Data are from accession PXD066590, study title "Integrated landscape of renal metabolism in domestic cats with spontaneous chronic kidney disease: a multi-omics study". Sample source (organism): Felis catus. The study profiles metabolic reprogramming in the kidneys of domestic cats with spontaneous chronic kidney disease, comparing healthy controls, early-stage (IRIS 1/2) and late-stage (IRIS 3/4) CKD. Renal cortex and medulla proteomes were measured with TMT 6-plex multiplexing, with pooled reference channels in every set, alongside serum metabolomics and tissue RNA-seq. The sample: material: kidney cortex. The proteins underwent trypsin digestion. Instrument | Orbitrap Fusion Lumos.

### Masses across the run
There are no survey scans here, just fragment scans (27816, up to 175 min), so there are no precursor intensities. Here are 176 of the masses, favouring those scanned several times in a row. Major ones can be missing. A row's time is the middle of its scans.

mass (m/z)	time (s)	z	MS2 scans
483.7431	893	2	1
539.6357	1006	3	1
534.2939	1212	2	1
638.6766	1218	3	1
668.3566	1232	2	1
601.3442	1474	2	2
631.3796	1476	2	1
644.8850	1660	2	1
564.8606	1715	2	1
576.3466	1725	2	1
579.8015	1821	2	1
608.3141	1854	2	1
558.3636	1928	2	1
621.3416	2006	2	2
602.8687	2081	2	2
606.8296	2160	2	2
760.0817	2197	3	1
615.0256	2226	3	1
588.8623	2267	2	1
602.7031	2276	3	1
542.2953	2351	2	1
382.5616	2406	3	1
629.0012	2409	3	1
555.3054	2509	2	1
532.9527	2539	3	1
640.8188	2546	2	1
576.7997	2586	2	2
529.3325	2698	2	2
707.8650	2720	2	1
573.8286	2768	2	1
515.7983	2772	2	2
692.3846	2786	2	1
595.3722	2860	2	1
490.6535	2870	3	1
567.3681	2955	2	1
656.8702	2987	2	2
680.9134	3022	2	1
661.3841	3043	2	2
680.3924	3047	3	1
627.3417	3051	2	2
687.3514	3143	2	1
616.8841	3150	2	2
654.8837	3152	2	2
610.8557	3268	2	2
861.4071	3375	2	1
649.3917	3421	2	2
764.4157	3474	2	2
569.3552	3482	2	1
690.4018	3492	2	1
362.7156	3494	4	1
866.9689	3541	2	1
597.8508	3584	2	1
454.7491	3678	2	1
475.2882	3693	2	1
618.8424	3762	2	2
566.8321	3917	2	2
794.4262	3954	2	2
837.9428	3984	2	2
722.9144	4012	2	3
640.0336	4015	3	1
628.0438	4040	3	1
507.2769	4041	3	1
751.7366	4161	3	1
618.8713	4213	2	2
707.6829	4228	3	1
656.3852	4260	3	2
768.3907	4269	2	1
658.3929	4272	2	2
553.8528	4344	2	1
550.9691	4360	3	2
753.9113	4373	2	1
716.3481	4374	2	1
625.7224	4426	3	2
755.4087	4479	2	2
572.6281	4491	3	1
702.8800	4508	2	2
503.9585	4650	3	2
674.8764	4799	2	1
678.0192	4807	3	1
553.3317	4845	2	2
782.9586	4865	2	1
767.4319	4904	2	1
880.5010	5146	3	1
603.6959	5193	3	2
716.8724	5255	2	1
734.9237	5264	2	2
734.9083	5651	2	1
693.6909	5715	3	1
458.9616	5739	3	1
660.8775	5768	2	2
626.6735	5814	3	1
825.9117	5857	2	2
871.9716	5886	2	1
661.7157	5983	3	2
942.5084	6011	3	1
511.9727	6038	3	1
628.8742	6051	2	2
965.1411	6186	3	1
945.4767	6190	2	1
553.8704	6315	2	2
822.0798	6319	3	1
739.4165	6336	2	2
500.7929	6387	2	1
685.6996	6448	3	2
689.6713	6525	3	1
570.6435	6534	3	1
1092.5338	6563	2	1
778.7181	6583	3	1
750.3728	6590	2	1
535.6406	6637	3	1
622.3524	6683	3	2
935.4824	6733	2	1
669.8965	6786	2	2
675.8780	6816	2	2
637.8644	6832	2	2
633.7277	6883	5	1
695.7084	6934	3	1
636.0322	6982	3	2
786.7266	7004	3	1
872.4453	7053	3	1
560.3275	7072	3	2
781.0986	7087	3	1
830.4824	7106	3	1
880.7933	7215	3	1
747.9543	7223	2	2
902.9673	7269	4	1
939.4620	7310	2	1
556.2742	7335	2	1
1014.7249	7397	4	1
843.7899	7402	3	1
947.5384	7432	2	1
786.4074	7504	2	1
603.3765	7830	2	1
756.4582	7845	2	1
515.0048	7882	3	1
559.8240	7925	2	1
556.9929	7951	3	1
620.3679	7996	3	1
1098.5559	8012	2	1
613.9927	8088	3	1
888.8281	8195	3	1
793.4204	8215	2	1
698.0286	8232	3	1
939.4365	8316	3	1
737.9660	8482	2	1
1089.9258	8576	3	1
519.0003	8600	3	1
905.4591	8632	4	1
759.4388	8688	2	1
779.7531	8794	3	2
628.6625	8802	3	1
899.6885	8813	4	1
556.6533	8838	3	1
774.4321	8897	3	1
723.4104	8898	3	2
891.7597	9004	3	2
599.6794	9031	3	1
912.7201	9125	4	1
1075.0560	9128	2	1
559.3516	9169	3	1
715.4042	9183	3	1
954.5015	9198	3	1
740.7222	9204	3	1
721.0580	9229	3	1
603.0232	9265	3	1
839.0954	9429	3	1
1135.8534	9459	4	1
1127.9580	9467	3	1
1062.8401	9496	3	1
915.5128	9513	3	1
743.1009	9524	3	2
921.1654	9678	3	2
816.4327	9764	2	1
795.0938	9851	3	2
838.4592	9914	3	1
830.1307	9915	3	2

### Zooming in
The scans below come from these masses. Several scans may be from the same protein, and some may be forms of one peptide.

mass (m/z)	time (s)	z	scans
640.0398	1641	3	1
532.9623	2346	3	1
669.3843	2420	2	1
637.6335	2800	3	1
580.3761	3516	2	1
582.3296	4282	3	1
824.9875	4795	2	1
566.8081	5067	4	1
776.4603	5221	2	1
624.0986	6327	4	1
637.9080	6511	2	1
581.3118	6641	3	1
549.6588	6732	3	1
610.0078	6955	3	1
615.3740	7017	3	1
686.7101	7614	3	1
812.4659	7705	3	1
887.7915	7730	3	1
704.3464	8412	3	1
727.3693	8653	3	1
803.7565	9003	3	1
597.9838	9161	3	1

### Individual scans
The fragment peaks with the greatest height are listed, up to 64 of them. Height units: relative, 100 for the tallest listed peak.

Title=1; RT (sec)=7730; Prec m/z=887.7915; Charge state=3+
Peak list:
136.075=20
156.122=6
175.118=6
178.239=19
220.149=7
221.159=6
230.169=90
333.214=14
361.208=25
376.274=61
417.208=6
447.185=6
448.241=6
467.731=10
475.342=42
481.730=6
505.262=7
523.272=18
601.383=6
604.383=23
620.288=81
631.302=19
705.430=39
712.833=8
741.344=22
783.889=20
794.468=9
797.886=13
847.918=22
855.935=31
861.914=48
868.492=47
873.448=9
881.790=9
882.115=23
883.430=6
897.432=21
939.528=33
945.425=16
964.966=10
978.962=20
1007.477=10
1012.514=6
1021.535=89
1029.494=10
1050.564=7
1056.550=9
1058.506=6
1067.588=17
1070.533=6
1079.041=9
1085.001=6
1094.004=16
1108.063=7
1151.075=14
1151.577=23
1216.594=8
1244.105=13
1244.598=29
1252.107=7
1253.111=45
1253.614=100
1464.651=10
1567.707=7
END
Best candidate: [TMT6plex]-MSGN[Deamidated]GRELGEYGLQAYTEVK[TMT6plex]
Confidence: 99%
Peak annotations:
intact tag: 230.169
y16++: 1021.535
b4: 620.288
y1: 376.274
b14++: 861.914
y5: 868.492
y2: 475.342
y4: 705.430
y6: 939.528
b1: 361.208
precursor-NH3+++: 882.115
y3: 604.383
y19++ M+1: 1151.577
b12++: 741.344
b15++: 897.432
b16++: 978.962
immonium Y: 136.075
b10++: 631.302
y7: 1067.588
b7-NH3: 945.425
b18++: 1094.004
y19++: 1151.075
a1: 333.214
b13++: 797.886
b12-NH3: 1464.651
b17++: 1029.494
y17++: 1079.041
precursor-H2O+++: 881.790
b11++: 712.833
y7-NH3: 1050.564
b3: 505.262
b8-NH3: 1058.506
b2: 448.241
y17-NH3++: 1070.533
b7++: 481.730
b18-H2O++: 1085.001
b6++: 417.208

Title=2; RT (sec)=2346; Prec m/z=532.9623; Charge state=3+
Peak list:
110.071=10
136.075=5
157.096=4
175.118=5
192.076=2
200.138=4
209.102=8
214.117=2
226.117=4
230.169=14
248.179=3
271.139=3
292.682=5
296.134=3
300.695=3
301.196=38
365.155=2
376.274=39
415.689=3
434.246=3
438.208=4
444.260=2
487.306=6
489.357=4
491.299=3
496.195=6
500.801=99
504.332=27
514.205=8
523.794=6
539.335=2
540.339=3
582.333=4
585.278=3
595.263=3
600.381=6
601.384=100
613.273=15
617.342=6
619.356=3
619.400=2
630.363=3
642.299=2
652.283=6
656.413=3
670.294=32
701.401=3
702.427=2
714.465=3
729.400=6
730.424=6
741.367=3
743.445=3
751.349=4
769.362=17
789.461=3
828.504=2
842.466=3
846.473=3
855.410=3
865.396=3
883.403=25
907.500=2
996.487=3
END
Best candidate: AHSSMVGVNLPQK[TMT6plex]
Confidence: 99%
Peak annotations:
y3: 601.384
y1: 376.274
y3++: 301.196
b7: 670.294
y2: 504.332
b9: 883.403
b8: 769.362
b6: 613.273
intact tag: 230.169
immonium H: 110.071
b5: 514.205
b2: 209.102
y2-NH3: 487.306
b7-H2O: 652.283
b5-H2O: 496.195
y3-NH3++: 292.682
b8-H2O: 751.349
int(VG): 157.096
int(PQ): 226.117
b3: 296.134
int(GVN): 271.139
b9-H2O: 865.396
b10: 996.487
a8: 741.367
a6: 585.278
b6-H2O: 595.263
y4: 714.465
a9: 855.410
b4-H2O: 365.155
int(VN): 214.117
y5: 828.504
a7: 642.299

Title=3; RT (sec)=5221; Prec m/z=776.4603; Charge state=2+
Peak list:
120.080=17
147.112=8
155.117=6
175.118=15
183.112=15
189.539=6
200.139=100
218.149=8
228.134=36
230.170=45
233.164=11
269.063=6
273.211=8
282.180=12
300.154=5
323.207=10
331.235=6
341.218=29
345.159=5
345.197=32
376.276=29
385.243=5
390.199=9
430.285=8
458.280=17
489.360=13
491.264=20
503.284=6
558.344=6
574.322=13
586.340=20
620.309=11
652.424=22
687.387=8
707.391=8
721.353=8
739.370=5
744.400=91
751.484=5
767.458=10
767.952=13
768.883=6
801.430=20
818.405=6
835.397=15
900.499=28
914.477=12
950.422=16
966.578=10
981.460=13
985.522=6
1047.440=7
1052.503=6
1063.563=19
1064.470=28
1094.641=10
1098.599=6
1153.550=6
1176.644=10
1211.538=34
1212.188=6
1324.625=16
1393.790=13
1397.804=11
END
Best candidate: [TMT6plex]-DIQTNVYIK[TMT6plex]
Confidence: 99%
Peak annotations:
intact tag: 230.170
b1: 345.197
y1: 376.276
b6: 900.499
y3: 652.424
b5: 801.430
b3: 586.340
b7: 1063.563
b2: 458.280
precursor-NH3++: 767.952
y2: 489.360
y7: 1094.641
precursor-H2O++: 767.458
b8: 1176.644
y6: 966.578
a2: 430.285
b4: 687.387
a3: 558.344
y4: 751.484

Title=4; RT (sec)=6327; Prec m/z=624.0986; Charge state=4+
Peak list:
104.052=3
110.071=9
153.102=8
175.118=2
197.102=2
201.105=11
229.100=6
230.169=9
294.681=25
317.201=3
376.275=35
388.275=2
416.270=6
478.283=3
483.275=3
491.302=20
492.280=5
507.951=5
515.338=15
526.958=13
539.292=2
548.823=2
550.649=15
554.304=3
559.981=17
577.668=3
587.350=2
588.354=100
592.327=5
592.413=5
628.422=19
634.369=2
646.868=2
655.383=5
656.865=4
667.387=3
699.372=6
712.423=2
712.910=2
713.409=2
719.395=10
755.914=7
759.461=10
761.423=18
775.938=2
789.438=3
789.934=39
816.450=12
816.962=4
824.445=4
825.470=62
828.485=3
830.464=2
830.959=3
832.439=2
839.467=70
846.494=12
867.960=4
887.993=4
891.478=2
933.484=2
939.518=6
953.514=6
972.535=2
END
Best candidate: [TMT6plex]-SVVLMSHLGRPDGVPMPDK[TMT6plex]
Confidence: 99%
Peak annotations:
y3: 588.354
b14++: 839.467
b13++: 789.934
y1: 376.275
y3++: 294.681
y2: 491.302
b4: 628.422
b12++: 761.423
b14+++: 559.981
b3: 515.338
b13+++: 526.958
y5: 816.450
b6: 846.494
int(PM-CO): 201.105
b5: 759.461
y4: 719.395
intact tag: 230.169
immonium H: 110.071
y12++: 755.914
b16++: 953.514
b2: 416.270
y11++: 699.372
int(PM): 229.100
b7++: 492.280
b12+++: 507.951
b15+++: 592.327
b10++: 655.383
y14++: 867.960
b15++: 887.993
y13++: 824.445
b1: 317.201
b6-H2O: 828.485
immonium M: 104.052
b14-NH3++: 830.959
b7-H2O++: 483.275
y7: 972.535
b14-H2O++: 830.464
b10-NH3++: 646.868
b8++: 548.823
a2: 388.275
y15++: 933.484

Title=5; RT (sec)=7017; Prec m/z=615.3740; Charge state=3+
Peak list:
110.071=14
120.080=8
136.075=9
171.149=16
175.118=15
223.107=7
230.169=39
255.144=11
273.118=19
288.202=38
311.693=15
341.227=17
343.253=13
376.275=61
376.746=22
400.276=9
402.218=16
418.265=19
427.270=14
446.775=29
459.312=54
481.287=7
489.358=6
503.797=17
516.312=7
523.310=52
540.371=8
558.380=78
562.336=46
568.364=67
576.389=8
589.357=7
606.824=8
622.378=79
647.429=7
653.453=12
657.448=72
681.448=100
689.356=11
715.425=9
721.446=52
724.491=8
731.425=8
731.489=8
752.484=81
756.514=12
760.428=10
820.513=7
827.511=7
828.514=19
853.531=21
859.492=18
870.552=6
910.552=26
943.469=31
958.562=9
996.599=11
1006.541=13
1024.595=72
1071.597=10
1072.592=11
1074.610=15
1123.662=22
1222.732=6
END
Best candidate: [TMT6plex]-LGPALATGNVVVM[Oxidation]K[TMT6plex]
Confidence: 99%
Peak annotations:
b5: 681.448
b6: 752.484
y3: 622.378
y3-CH4SO: 558.380
b9: 1024.595
y4-CH4SO: 657.448
b4: 568.364
y1: 376.275
y2-CH4SO: 459.312
y2: 523.310
y4: 721.446
intact tag: 230.169
b8: 910.552
b10: 1123.662
b7: 853.531
int(TGN): 273.118
y8-H2O: 1074.610
y3++: 311.693
b1: 343.253
a5: 653.453
y5-CH4SO: 756.514
a9: 996.599
b2: 400.276
a4: 540.371
a6: 724.491
y5: 820.513
y6-CH4SO: 870.552
b11: 1222.732

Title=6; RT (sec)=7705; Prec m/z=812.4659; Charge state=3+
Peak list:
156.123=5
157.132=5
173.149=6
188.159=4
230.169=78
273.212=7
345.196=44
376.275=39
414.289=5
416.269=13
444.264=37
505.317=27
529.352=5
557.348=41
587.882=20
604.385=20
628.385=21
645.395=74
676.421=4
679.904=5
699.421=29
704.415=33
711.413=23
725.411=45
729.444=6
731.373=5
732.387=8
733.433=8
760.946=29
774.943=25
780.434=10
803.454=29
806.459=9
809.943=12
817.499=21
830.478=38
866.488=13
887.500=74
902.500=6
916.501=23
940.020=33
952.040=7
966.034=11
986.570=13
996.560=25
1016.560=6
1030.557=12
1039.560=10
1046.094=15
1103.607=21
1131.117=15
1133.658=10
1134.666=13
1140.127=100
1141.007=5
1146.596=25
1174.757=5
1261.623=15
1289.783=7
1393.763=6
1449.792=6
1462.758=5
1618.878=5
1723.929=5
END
Best candidate: [TMT6plex]-DVLFLK[TMT6plex]DC[Carbamidomethyl]VGPEVEK[TMT6plex]
Confidence: 99%
Peak annotations:
intact tag: 230.169
b7++: 645.395
y6: 887.500
b8++: 725.411
b1: 345.196
b3: 557.348
y1: 376.275
y5: 830.478
b2: 444.264
y12++: 940.020
b4: 704.415
b10++: 803.454
y2: 505.317
y13++: 996.560
b9++: 774.943
y8: 1146.596
b12++: 916.501
b5: 817.499
b6++: 587.882
y3: 604.385
y14++: 1046.094
y9: 1261.623
y11++: 866.488
a2: 416.269
y7: 986.570
b14++: 1030.557
y10++: 809.943
b13++: 966.034
precursor-H2O+++: 806.459
y4: 733.433
int(K[TMT6plex]DC[Carbamidomethyl]V): 732.387
b7: 1289.783
a3: 529.352
b6: 1174.757
y10: 1618.878
a4: 676.421

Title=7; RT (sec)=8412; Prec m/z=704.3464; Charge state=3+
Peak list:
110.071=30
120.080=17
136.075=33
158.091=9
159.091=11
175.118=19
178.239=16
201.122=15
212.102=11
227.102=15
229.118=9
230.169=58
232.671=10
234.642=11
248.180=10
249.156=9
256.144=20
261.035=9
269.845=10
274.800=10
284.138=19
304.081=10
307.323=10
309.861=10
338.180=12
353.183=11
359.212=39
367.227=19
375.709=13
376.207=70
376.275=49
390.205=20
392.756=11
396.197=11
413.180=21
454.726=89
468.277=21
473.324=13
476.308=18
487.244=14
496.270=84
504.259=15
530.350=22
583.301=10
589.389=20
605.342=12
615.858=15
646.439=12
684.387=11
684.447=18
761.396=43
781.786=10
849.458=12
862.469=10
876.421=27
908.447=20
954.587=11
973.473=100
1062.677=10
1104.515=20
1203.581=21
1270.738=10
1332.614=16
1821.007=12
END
Best candidate: [TMT6plex]-EHPWEVMPDLYFYR
Confidence: 99%
Peak annotations:
y7: 973.473
b5++: 454.726
b2: 496.270
intact tag: 230.169
y5: 761.396
b1: 359.212
immonium Y: 136.075
immonium H: 110.071
y6: 876.421
a2: 468.277
int(PWE): 413.180
y9: 1203.581
b4++: 390.205
y8: 1104.515
b5: 908.447
int(PW-CO): 256.144
int(PW): 284.138
y1: 175.118
immonium F: 120.080
y10: 1332.614
int(EV-CO): 201.122
b6++: 504.259
y7++: 487.244
y2: 338.180
immonium W: 159.091
y1-NH3: 158.091
int(EV): 229.118

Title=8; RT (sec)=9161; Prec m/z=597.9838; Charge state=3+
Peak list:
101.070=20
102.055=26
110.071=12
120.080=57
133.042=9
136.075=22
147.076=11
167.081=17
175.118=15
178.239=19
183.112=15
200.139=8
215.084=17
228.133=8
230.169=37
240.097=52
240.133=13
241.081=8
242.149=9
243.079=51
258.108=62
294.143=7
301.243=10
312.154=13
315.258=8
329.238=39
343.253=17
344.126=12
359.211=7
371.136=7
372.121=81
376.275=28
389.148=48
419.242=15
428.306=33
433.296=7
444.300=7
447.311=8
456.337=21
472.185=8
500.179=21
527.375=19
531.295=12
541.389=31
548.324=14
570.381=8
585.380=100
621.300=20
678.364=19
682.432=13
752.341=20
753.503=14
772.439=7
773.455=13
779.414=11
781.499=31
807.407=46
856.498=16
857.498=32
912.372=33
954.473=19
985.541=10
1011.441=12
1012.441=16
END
Best candidate: [TMT6plex]-LLEPVVC[Carbamidomethyl]MSDMLR
Confidence: 99%
Peak annotations:
b3: 585.380
intact tag: 230.169
y7: 912.372
b5: 781.499
immonium E: 102.055
b2: 456.337
y5: 621.300
y6: 752.341
b1: 343.253
y3: 419.242
y1: 175.118
a5: 753.503
b4: 682.432
y8: 1011.441
immonium C(cam): 133.042
a1: 315.258

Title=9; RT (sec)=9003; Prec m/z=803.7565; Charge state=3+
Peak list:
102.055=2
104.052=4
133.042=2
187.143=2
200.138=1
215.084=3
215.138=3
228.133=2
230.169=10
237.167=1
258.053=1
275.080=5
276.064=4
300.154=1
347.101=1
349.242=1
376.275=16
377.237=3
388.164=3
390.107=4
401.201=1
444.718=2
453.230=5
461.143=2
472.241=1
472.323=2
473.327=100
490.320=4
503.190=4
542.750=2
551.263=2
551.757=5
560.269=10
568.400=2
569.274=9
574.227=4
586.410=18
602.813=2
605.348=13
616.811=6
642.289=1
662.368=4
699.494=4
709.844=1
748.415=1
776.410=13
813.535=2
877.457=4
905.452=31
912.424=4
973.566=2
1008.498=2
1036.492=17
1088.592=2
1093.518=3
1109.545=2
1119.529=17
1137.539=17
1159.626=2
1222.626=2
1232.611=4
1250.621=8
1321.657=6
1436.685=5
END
Best candidate: [TMT6plex]-FLDGNEMTLADC[Carbamidomethyl]NLLPK[TMT6plex]
Confidence: 99%
Peak annotations:
y2: 473.327
b6: 905.452
y3: 586.410
b8-H2O: 1119.529
b8: 1137.539
b7: 1036.492
y1: 376.275
b3: 605.348
b5: 776.410
intact tag: 230.169
b9: 1250.621
b10: 1321.657
b11: 1436.685
int(C[Carbamidomethyl]N): 275.080
immonium M: 104.052
a6: 877.457
y4: 699.494
b9-H2O: 1232.611
int(DC[Carbamidomethyl]NL): 503.190
b2: 490.320
int(DC[Carbamidomethyl]N): 390.107
int(DC[Carbamidomethyl]): 276.064
b4: 662.368
int(C[Carbamidomethyl]NL): 388.164
b1: 377.237
int(TL): 215.138
immonium C(cam): 133.042
y7: 1088.592
y5: 813.535
int(ADC[Carbamidomethyl]N): 461.143
y6: 973.566
a8: 1109.545
y3-H2O: 568.400
y8: 1159.626
y16-NH3++: 1008.498
int(TL-CO): 187.143
immonium E: 102.055
a9: 1222.626
int(NL): 228.133
int(TLAD): 401.201
int(LAD): 300.154
y2++: 237.167
a5: 748.415
a1: 349.242
int(ADC[Carbamidomethyl]): 347.101
int(NL-CO): 200.138

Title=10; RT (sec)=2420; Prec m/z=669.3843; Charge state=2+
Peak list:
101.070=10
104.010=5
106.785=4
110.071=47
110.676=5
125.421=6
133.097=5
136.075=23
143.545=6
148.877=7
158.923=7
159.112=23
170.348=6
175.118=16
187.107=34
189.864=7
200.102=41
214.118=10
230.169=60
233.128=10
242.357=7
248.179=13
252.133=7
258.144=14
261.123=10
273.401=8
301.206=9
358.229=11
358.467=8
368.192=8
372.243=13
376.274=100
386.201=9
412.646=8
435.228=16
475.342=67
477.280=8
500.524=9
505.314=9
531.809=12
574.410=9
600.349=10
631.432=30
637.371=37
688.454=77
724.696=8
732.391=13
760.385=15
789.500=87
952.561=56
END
Best candidate: SVAQYTGGVVK[TMT6plex]
Confidence: 99%
Peak annotations:
y1: 376.274
y6: 789.500
y5: 688.454
y2: 475.342
intact tag: 230.169
y7: 952.561
int(AQ): 200.102
b2: 187.107
y4: 631.432
immonium Y: 136.075
a2: 159.112
b3: 258.144
y8-H2O++: 531.809
int(GGV): 214.118
immonium Q: 101.070
y3: 574.410
b4: 386.201
b4-H2O: 368.192

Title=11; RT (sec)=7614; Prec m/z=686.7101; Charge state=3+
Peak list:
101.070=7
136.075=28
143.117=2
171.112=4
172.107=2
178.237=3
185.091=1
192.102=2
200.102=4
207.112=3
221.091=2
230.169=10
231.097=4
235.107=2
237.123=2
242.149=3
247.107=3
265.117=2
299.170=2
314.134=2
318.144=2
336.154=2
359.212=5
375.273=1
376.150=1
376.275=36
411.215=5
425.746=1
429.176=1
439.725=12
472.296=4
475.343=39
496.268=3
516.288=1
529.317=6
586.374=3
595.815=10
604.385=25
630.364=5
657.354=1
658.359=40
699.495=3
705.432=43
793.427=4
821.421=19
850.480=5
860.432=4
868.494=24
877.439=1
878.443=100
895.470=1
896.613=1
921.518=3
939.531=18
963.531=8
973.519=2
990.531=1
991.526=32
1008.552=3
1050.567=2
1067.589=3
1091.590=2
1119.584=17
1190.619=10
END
Against scan 1, the neutral mass is about 603.24 Da lighter. The peaks in common include scan 1's y1, y2, y3, y4, y5, y6 and y7.
Best candidate: [TMT6plex]-ELGEYGLQAYTEVK[TMT6plex]
Confidence: 99%
Peak annotations:
b6: 878.443
y4: 705.432
b4: 658.359
y2: 475.343
y1: 376.275
b7: 991.526
immonium Y: 136.075
y3: 604.385
y5: 868.494
b5: 821.421
y6: 939.531
b8: 1119.584
b9: 1190.619
intact tag: 230.169
a7: 963.531
immonium Q: 101.070
b3: 529.317
b1: 359.212
y5-H2O: 850.480
a4: 630.364
int(LG): 171.112
b2: 472.296
a5: 793.427
b6-H2O: 860.432
int(QA): 200.102
int(TE): 231.097
y3-H2O: 586.374
int(YT-H2O): 247.107
int(LQ): 242.149
y7: 1067.589
y6-H2O: 921.518
int(AY-CO): 207.112
y7-NH3: 1050.567
int(LG-CO): 143.117
int(AYT-H2O): 318.144
int(YT-CO): 237.123
int(YT): 265.117
int(GLQ): 299.170
int(AY): 235.107
b7-H2O: 973.519
int(AYT): 336.154
a8: 1091.590
int(QA-CO): 172.107
int(YG): 221.091
y5-H2O++: 425.746

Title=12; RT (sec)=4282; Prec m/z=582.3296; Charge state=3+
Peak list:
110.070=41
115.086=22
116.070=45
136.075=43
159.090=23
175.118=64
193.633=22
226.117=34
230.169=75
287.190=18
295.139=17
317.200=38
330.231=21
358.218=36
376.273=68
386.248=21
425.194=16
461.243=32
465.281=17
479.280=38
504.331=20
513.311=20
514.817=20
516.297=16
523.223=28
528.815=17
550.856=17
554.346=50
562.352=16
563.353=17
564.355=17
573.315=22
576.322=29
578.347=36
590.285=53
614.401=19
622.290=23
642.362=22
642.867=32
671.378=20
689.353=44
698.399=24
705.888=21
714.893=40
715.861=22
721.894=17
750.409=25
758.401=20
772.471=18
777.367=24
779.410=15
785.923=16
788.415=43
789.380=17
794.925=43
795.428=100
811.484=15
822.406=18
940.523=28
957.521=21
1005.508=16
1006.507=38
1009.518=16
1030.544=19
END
Best candidate: [TMT6plex]-TIRDLEVVEGSAAR
Confidence: 99%
Peak annotations:
intact tag: 230.169
y1: 175.118
y6: 590.285
y7: 689.353
y8: 788.415
b11++: 714.893
b6++: 479.280
b8++: 578.347
b4++: 358.218
b9++: 642.867
y5: 461.243
precursor-H2O+++: 576.322
b6-NH3: 940.523
b12++: 750.409
b4-NH3: 698.399
b11-H2O++: 705.888
b10++: 671.378
y10: 1030.544
b7++: 528.815
b13++: 785.923
b5-NH3: 811.484

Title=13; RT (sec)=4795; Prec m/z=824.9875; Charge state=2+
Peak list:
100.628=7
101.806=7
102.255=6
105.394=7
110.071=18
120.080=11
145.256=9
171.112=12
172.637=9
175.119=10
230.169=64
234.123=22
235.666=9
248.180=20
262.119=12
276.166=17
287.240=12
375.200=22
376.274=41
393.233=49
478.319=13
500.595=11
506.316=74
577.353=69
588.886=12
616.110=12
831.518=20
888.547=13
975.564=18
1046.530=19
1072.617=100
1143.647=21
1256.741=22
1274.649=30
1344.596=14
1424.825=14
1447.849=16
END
Best candidate: [TMT6plex]-YLAPSGPSGTLK[TMT6plex]
Confidence: 99%
Peak annotations:
y9: 1072.617
b2: 506.316
b3: 577.353
intact tag: 230.169
b1: 393.233
y1: 376.274
y11: 1256.741
y10: 1143.647
y6: 831.518
y8: 975.564
a2: 478.319

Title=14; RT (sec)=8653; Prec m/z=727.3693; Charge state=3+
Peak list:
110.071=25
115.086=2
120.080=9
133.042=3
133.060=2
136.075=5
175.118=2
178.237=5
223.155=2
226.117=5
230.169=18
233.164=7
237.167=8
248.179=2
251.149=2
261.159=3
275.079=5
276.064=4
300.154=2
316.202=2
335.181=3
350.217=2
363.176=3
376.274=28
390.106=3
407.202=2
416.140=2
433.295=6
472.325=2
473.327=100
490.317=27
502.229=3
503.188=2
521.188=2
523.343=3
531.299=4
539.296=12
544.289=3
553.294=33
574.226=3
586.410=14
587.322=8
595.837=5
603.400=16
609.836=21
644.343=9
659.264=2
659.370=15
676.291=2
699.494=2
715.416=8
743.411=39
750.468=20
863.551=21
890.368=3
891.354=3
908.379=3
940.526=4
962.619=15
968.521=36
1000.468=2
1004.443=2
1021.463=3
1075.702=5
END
Against scan 9, this peptide measures about 229.16 Da lighter. Recurring here: that scan's y1, y2, y2++, y3 and y4. Moved by the same mass: scan 9's b2 to 261.159, b6 to 676.291, b8 to 908.379, b9 to 1021.463.
Best candidate: FLDGNEMTLADC[Carbamidomethyl]NLLPK[TMT6plex]
Confidence: 99%
Peak annotations:
y2: 473.327
y1: 376.274
intact tag: 230.169
y3: 586.410
immonium F: 120.080
y2++: 237.167
a2: 233.164
int(DC[Carbamidomethyl]N): 390.106
b9: 1021.463
b8-NH3: 891.354
immonium C(cam): 133.042
b8: 908.379
b2: 261.159
b8-H2O: 890.368
b6: 676.291
b9-NH3: 1004.443
int(LAD): 300.154
b6-NH3: 659.264
y4: 699.494
int(DGNE): 416.140
int(DC[Carbamidomethyl]NL): 503.188

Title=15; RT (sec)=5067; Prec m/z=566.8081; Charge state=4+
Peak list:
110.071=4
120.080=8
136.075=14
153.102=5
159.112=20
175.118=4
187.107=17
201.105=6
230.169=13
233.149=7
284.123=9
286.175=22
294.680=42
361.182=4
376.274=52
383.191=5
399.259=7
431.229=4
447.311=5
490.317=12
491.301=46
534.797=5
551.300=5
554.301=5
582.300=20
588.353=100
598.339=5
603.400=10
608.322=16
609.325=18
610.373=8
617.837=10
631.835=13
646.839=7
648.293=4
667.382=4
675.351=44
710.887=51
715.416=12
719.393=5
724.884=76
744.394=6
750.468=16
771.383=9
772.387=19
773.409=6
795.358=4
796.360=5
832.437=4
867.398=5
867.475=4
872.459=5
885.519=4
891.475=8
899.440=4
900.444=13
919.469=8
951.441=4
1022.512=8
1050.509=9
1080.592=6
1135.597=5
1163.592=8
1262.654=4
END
Against scan 4, the neutral mass is about 229.16 Da lighter. Shared peaks include that scan's y1, y2, y3, y3++ and y4. Moved by the same mass, divided by the ion's charge: that scan's b2 to 187.107, b3 to 286.175, b4 to 399.259, b12++ to 646.839, b13++ to 675.351.
Best candidate: SVVLMSHLGRPDGVPMPDK[TMT6plex]
Confidence: 99%
Peak annotations:
y3: 588.353
b14++: 724.884
y1: 376.274
y2: 491.301
b13++: 675.351
y3++: 294.680
b3: 286.175
a2: 159.112
b2: 187.107
intact tag: 230.169
b4: 399.259
b12++: 646.839
b10: 1080.592
b15++: 773.409
y4: 719.393
b8: 867.475
immonium H: 110.071
int(VLMS): 431.229

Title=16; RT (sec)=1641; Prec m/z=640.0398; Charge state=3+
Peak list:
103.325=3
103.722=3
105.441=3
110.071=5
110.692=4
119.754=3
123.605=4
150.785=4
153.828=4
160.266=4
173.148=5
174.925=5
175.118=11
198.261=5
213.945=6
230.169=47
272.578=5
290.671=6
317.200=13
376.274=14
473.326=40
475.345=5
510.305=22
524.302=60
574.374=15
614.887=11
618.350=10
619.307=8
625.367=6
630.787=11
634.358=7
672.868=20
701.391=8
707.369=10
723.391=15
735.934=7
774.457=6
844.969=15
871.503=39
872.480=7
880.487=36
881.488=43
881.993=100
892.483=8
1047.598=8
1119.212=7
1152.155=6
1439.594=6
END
Best candidate: [TMT6plex]-SMGNAK[TMT6plex]PAETPK[TMT6plex]
Confidence: 99%
Peak annotations:
b6++: 524.302
intact tag: 230.169
y2: 473.326
y6: 871.503
b9++: 672.868
y3: 574.374
b10++: 723.391
y1: 376.274
b1: 317.200
y7++: 614.887
b4: 619.307
b6: 1047.598
precursor-NH3+++: 634.358
y10++: 735.934
y5: 774.457

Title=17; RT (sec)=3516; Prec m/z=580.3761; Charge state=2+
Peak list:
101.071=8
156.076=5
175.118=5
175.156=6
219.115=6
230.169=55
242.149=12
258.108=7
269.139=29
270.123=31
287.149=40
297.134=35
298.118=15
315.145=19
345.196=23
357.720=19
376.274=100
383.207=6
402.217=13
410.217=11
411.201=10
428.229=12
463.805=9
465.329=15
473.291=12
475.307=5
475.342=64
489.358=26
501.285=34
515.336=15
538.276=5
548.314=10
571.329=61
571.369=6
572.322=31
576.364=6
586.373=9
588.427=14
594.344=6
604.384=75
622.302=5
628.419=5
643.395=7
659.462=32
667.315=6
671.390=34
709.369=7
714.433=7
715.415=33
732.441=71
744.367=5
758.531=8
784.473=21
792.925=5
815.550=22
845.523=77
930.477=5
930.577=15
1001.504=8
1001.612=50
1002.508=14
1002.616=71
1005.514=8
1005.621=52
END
Best candidate: unassigned

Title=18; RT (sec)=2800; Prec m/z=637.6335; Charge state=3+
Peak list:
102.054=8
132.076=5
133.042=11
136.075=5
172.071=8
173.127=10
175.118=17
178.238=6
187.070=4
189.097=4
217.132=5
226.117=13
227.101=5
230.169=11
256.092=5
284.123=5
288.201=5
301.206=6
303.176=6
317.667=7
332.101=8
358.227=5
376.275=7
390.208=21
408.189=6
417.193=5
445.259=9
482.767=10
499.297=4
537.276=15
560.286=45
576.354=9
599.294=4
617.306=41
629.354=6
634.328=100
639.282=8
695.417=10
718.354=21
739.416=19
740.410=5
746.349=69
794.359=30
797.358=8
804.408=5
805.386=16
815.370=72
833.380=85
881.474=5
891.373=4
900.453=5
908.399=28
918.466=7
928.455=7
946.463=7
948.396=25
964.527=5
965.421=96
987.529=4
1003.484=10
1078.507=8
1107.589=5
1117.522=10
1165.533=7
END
Best candidate: [TMT6plex]-AGSDGESIGNC[Carbamidomethyl]PFSQR
Confidence: 99%
Peak annotations:
y5: 634.328
y8: 965.421
b7: 833.380
b7-H2O: 815.370
b6: 746.349
b4: 560.286
b5: 617.306
y6: 794.359
y7: 908.399
y8-NH3: 948.396
a6: 718.354
y3: 390.208
y1: 175.118
a7: 805.386
y4: 537.276
immonium C(cam): 133.042
intact tag: 230.169
b9: 1003.484
b10: 1117.522
b3: 445.259
int(GNC[Carbamidomethyl]): 332.101
int(GN): 172.071
y11-NH3++: 639.282
immonium E: 102.054
y9: 1078.507
b8: 946.463
y5++: 317.667
y10: 1165.533
a8: 918.466
b8-H2O: 928.455
b1: 301.206
y2: 303.176
b2: 358.227
y7-NH3: 891.373
b5-H2O: 599.294
int(GE): 187.070

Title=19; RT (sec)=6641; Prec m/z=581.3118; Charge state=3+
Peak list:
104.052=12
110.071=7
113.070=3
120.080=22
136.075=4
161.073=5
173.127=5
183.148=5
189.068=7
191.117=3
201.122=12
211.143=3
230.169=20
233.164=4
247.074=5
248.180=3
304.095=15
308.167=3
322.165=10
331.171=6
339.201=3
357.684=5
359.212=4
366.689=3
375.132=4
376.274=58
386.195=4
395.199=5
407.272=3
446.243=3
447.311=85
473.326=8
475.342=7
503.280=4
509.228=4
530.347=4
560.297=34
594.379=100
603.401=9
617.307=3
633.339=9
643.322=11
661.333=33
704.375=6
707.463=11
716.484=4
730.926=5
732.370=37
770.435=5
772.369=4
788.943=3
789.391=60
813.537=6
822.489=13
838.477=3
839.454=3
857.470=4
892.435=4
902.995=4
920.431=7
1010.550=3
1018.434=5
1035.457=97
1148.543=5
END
Best candidate: [TMT6plex]-ESNTAGMDIFAK[TMT6plex]
Confidence: 99%
Peak annotations:
y3: 594.379
b8: 1035.457
y2: 447.311
b6: 789.391
y1: 376.274
b5: 732.370
b4: 661.333
immonium F: 120.080
intact tag: 230.169
int(GMD): 304.095
y5: 822.489
immonium M: 104.052
b4-H2O: 643.322
y4: 707.463
a4: 633.339
b7: 920.431
int(GM): 189.068
a5: 704.375
b9: 1148.543
int(GM-CO): 161.073
int(MD): 247.074
b8-NH3: 1018.434
a7: 892.435
int(AGMD): 375.132
b1: 359.212
b6-NH3: 772.369
b2: 446.243
y7: 1010.550

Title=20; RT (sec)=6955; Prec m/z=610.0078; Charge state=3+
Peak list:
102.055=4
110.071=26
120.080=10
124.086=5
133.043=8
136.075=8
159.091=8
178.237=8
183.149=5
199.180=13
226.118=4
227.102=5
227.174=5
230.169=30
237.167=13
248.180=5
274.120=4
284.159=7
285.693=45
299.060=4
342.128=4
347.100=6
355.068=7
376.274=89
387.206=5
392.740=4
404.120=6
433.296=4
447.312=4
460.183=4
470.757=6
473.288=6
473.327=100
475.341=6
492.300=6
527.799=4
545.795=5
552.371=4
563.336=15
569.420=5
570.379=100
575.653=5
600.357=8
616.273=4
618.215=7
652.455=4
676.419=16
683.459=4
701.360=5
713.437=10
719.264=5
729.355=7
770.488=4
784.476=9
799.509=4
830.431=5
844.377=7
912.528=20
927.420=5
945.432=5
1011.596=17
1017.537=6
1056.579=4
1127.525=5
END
Best candidate: ILC[Carbamidomethyl]GEGVDTLSLPPK[TMT6plex]
Confidence: 99%
Peak annotations:
y2: 473.327
y3: 570.379
y1: 376.274
y3++: 285.693
intact tag: 230.169
y2++: 237.167
a2: 199.180
immonium C(cam): 133.043
b8: 844.377
b7: 729.355
int(C[Carbamidomethyl]GE): 347.100
int(C[Carbamidomethyl]GEG): 404.120
b9: 945.432
b11-H2O: 1127.525
b2: 227.174
b3: 387.206
b9-H2O: 927.420
a7: 701.360
y4: 683.459
y5: 770.488
y3-H2O: 552.371
int(LC[Carbamidomethyl]GE): 460.183
int(LC[Carbamidomethyl]): 274.120
immonium E: 102.055

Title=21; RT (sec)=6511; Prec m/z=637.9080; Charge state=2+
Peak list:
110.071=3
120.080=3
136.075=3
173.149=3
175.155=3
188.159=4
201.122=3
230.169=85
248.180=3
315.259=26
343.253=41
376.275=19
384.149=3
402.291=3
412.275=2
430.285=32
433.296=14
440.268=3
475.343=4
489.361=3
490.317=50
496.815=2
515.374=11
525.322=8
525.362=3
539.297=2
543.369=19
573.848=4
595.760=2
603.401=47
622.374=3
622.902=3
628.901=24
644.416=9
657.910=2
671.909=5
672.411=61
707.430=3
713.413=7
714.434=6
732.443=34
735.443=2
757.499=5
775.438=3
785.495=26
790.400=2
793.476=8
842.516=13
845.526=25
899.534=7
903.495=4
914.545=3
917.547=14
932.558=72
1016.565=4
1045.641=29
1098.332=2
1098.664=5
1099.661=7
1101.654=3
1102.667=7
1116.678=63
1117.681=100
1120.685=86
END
Best candidate: [TMT6plex]-LSLELGGK[TMT6plex]
Confidence: 99%
Peak annotations:
intact tag: 230.169
y7: 932.558
b4: 672.411
y3: 490.317
y4: 603.401
b1: 343.253
y5: 732.443
b2: 430.285
a1: 315.259
b5: 785.495
y6: 845.526
precursor-H2O++: 628.901
y1: 376.275
b3: 543.369
y2: 433.296
b6: 842.516
a3: 515.374
a4: 644.416
b7: 899.534
y5-H2O: 714.434
a5: 757.499
a2: 402.291
y7-H2O: 914.545
b3-H2O: 525.362
int(SL): 201.122
b2-H2O: 412.275

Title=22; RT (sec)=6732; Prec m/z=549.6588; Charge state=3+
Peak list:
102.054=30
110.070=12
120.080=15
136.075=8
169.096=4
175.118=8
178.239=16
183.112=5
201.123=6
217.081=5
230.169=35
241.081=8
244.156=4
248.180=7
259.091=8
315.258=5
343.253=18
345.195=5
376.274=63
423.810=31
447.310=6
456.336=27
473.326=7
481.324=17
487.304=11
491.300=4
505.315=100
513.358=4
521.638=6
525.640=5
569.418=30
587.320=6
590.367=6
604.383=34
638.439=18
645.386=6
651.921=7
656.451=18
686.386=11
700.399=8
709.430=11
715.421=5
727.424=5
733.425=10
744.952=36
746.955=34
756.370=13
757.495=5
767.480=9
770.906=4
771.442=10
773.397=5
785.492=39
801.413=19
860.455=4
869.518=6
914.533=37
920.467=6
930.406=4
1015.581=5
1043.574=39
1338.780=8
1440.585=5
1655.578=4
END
Best candidate: [TMT6plex]-ILLSEEEVEK[TMT6plex]
Confidence: 99%
Peak annotations:
y2: 505.315
y1: 376.274
b7: 1043.574
b5: 785.492
b6: 914.533
intact tag: 230.169
y3: 604.383
b3: 569.418
immonium E: 102.054
b2: 456.336
b4: 656.451
b1: 343.253
b4-H2O: 638.439
y2-H2O: 487.304
y4: 733.425
b5-H2O: 767.480
int(EE): 259.091
int(EE-H2O): 241.081
int(LS): 201.123
a5: 757.495
int(LS-H2O): 183.112
a7: 1015.581
y4-H2O: 715.421
a1: 315.258
int(SE): 217.081
y2-H2O++: 244.156

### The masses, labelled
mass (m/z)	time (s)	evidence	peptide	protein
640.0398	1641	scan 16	[TMT6plex]-SMGNAK[TMT6plex]PAETPK[TMT6plex]	MYLK
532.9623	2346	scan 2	AHSSMVGVNLPQK[TMT6plex]	PGK1
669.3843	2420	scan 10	SVAQYTGGVVK[TMT6plex]	PMPCA
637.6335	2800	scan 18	[TMT6plex]-AGSDGESIGNC[Carbamidomethyl]PFSQR	CLIC4
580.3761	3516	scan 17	not assigned	-
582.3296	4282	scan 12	[TMT6plex]-TIRDLEVVEGSAAR	MYLK
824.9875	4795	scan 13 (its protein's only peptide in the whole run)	[TMT6plex]-YLAPSGPSGTLK[TMT6plex]	FSCN1 (rests on one peptide)
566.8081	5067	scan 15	SVVLMSHLGRPDGVPMPDK[TMT6plex]	PGK1
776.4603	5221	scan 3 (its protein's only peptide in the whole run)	[TMT6plex]-DIQTNVYIK[TMT6plex]	PSMD8 (rests on one peptide)
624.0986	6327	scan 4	[TMT6plex]-SVVLMSHLGRPDGVPMPDK[TMT6plex]	PGK1
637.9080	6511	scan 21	[TMT6plex]-LSLELGGK[TMT6plex]	ALDH8A1
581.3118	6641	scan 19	[TMT6plex]-ESNTAGMDIFAK[TMT6plex]	CLIC4
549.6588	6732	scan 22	[TMT6plex]-ILLSEEEVEK[TMT6plex]	PPCS
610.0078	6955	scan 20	ILC[Carbamidomethyl]GEGVDTLSLPPK[TMT6plex]	ALDH8A1
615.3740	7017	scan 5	[TMT6plex]-LGPALATGNVVVM[Oxidation]K[TMT6plex]	ALDH2
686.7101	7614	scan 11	[TMT6plex]-ELGEYGLQAYTEVK[TMT6plex]	ALDH2
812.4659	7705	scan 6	[TMT6plex]-DVLFLK[TMT6plex]DC[Carbamidomethyl]VGPEVEK[TMT6plex]	PGK1
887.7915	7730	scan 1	[TMT6plex]-MSGN[Deamidated]GRELGEYGLQAYTEVK[TMT6plex]	ALDH2
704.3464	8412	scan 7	[TMT6plex]-EHPWEVMPDLYFYR	RPSA
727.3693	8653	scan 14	FLDGNEMTLADC[Carbamidomethyl]NLLPK[TMT6plex]	CLIC4
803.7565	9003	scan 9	[TMT6plex]-FLDGNEMTLADC[Carbamidomethyl]NLLPK[TMT6plex]	CLIC4
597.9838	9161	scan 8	[TMT6plex]-LLEPVVC[Carbamidomethyl]MSDMLR	VPS4B

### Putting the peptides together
- Scans 1, 5 and 11: 3 peptides of Aldehyde dehydrogenase domain-containing protein (ALDH2, A0ABI8ADG5). These scans cover residues 196-209 and 487-506 of its 596 residues.
- Scans 2, 4, 6 and 15: 3 peptides of Phosphoglycerate kinase (PGK1, A0ABI7VS79). These scans cover residues 57-75, 92-106 and 172-184 of its 417 residues.
- Scans 9, 14, 18 and 19: 3 peptides of Chloride intracellular channel protein (CLIC4, A0ABI8AD37). These scans cover residues 25-40, 113-124 and 178-194 of its 253 residues.
- Scans 12 and 16: 2 peptides of Myosin light chain kinase, smooth muscle (MYLK, A0ABI7XTJ0). These scans cover residues 1108-1119 and 1945-1958 of its 2047 residues.
- Scans 20 and 21: 2 peptides of Aldehyde dehydrogenase domain-containing protein (ALDH8A1, A0ABI7X8L8). These scans cover residues 281-288 and 383-397 of its 518 residues.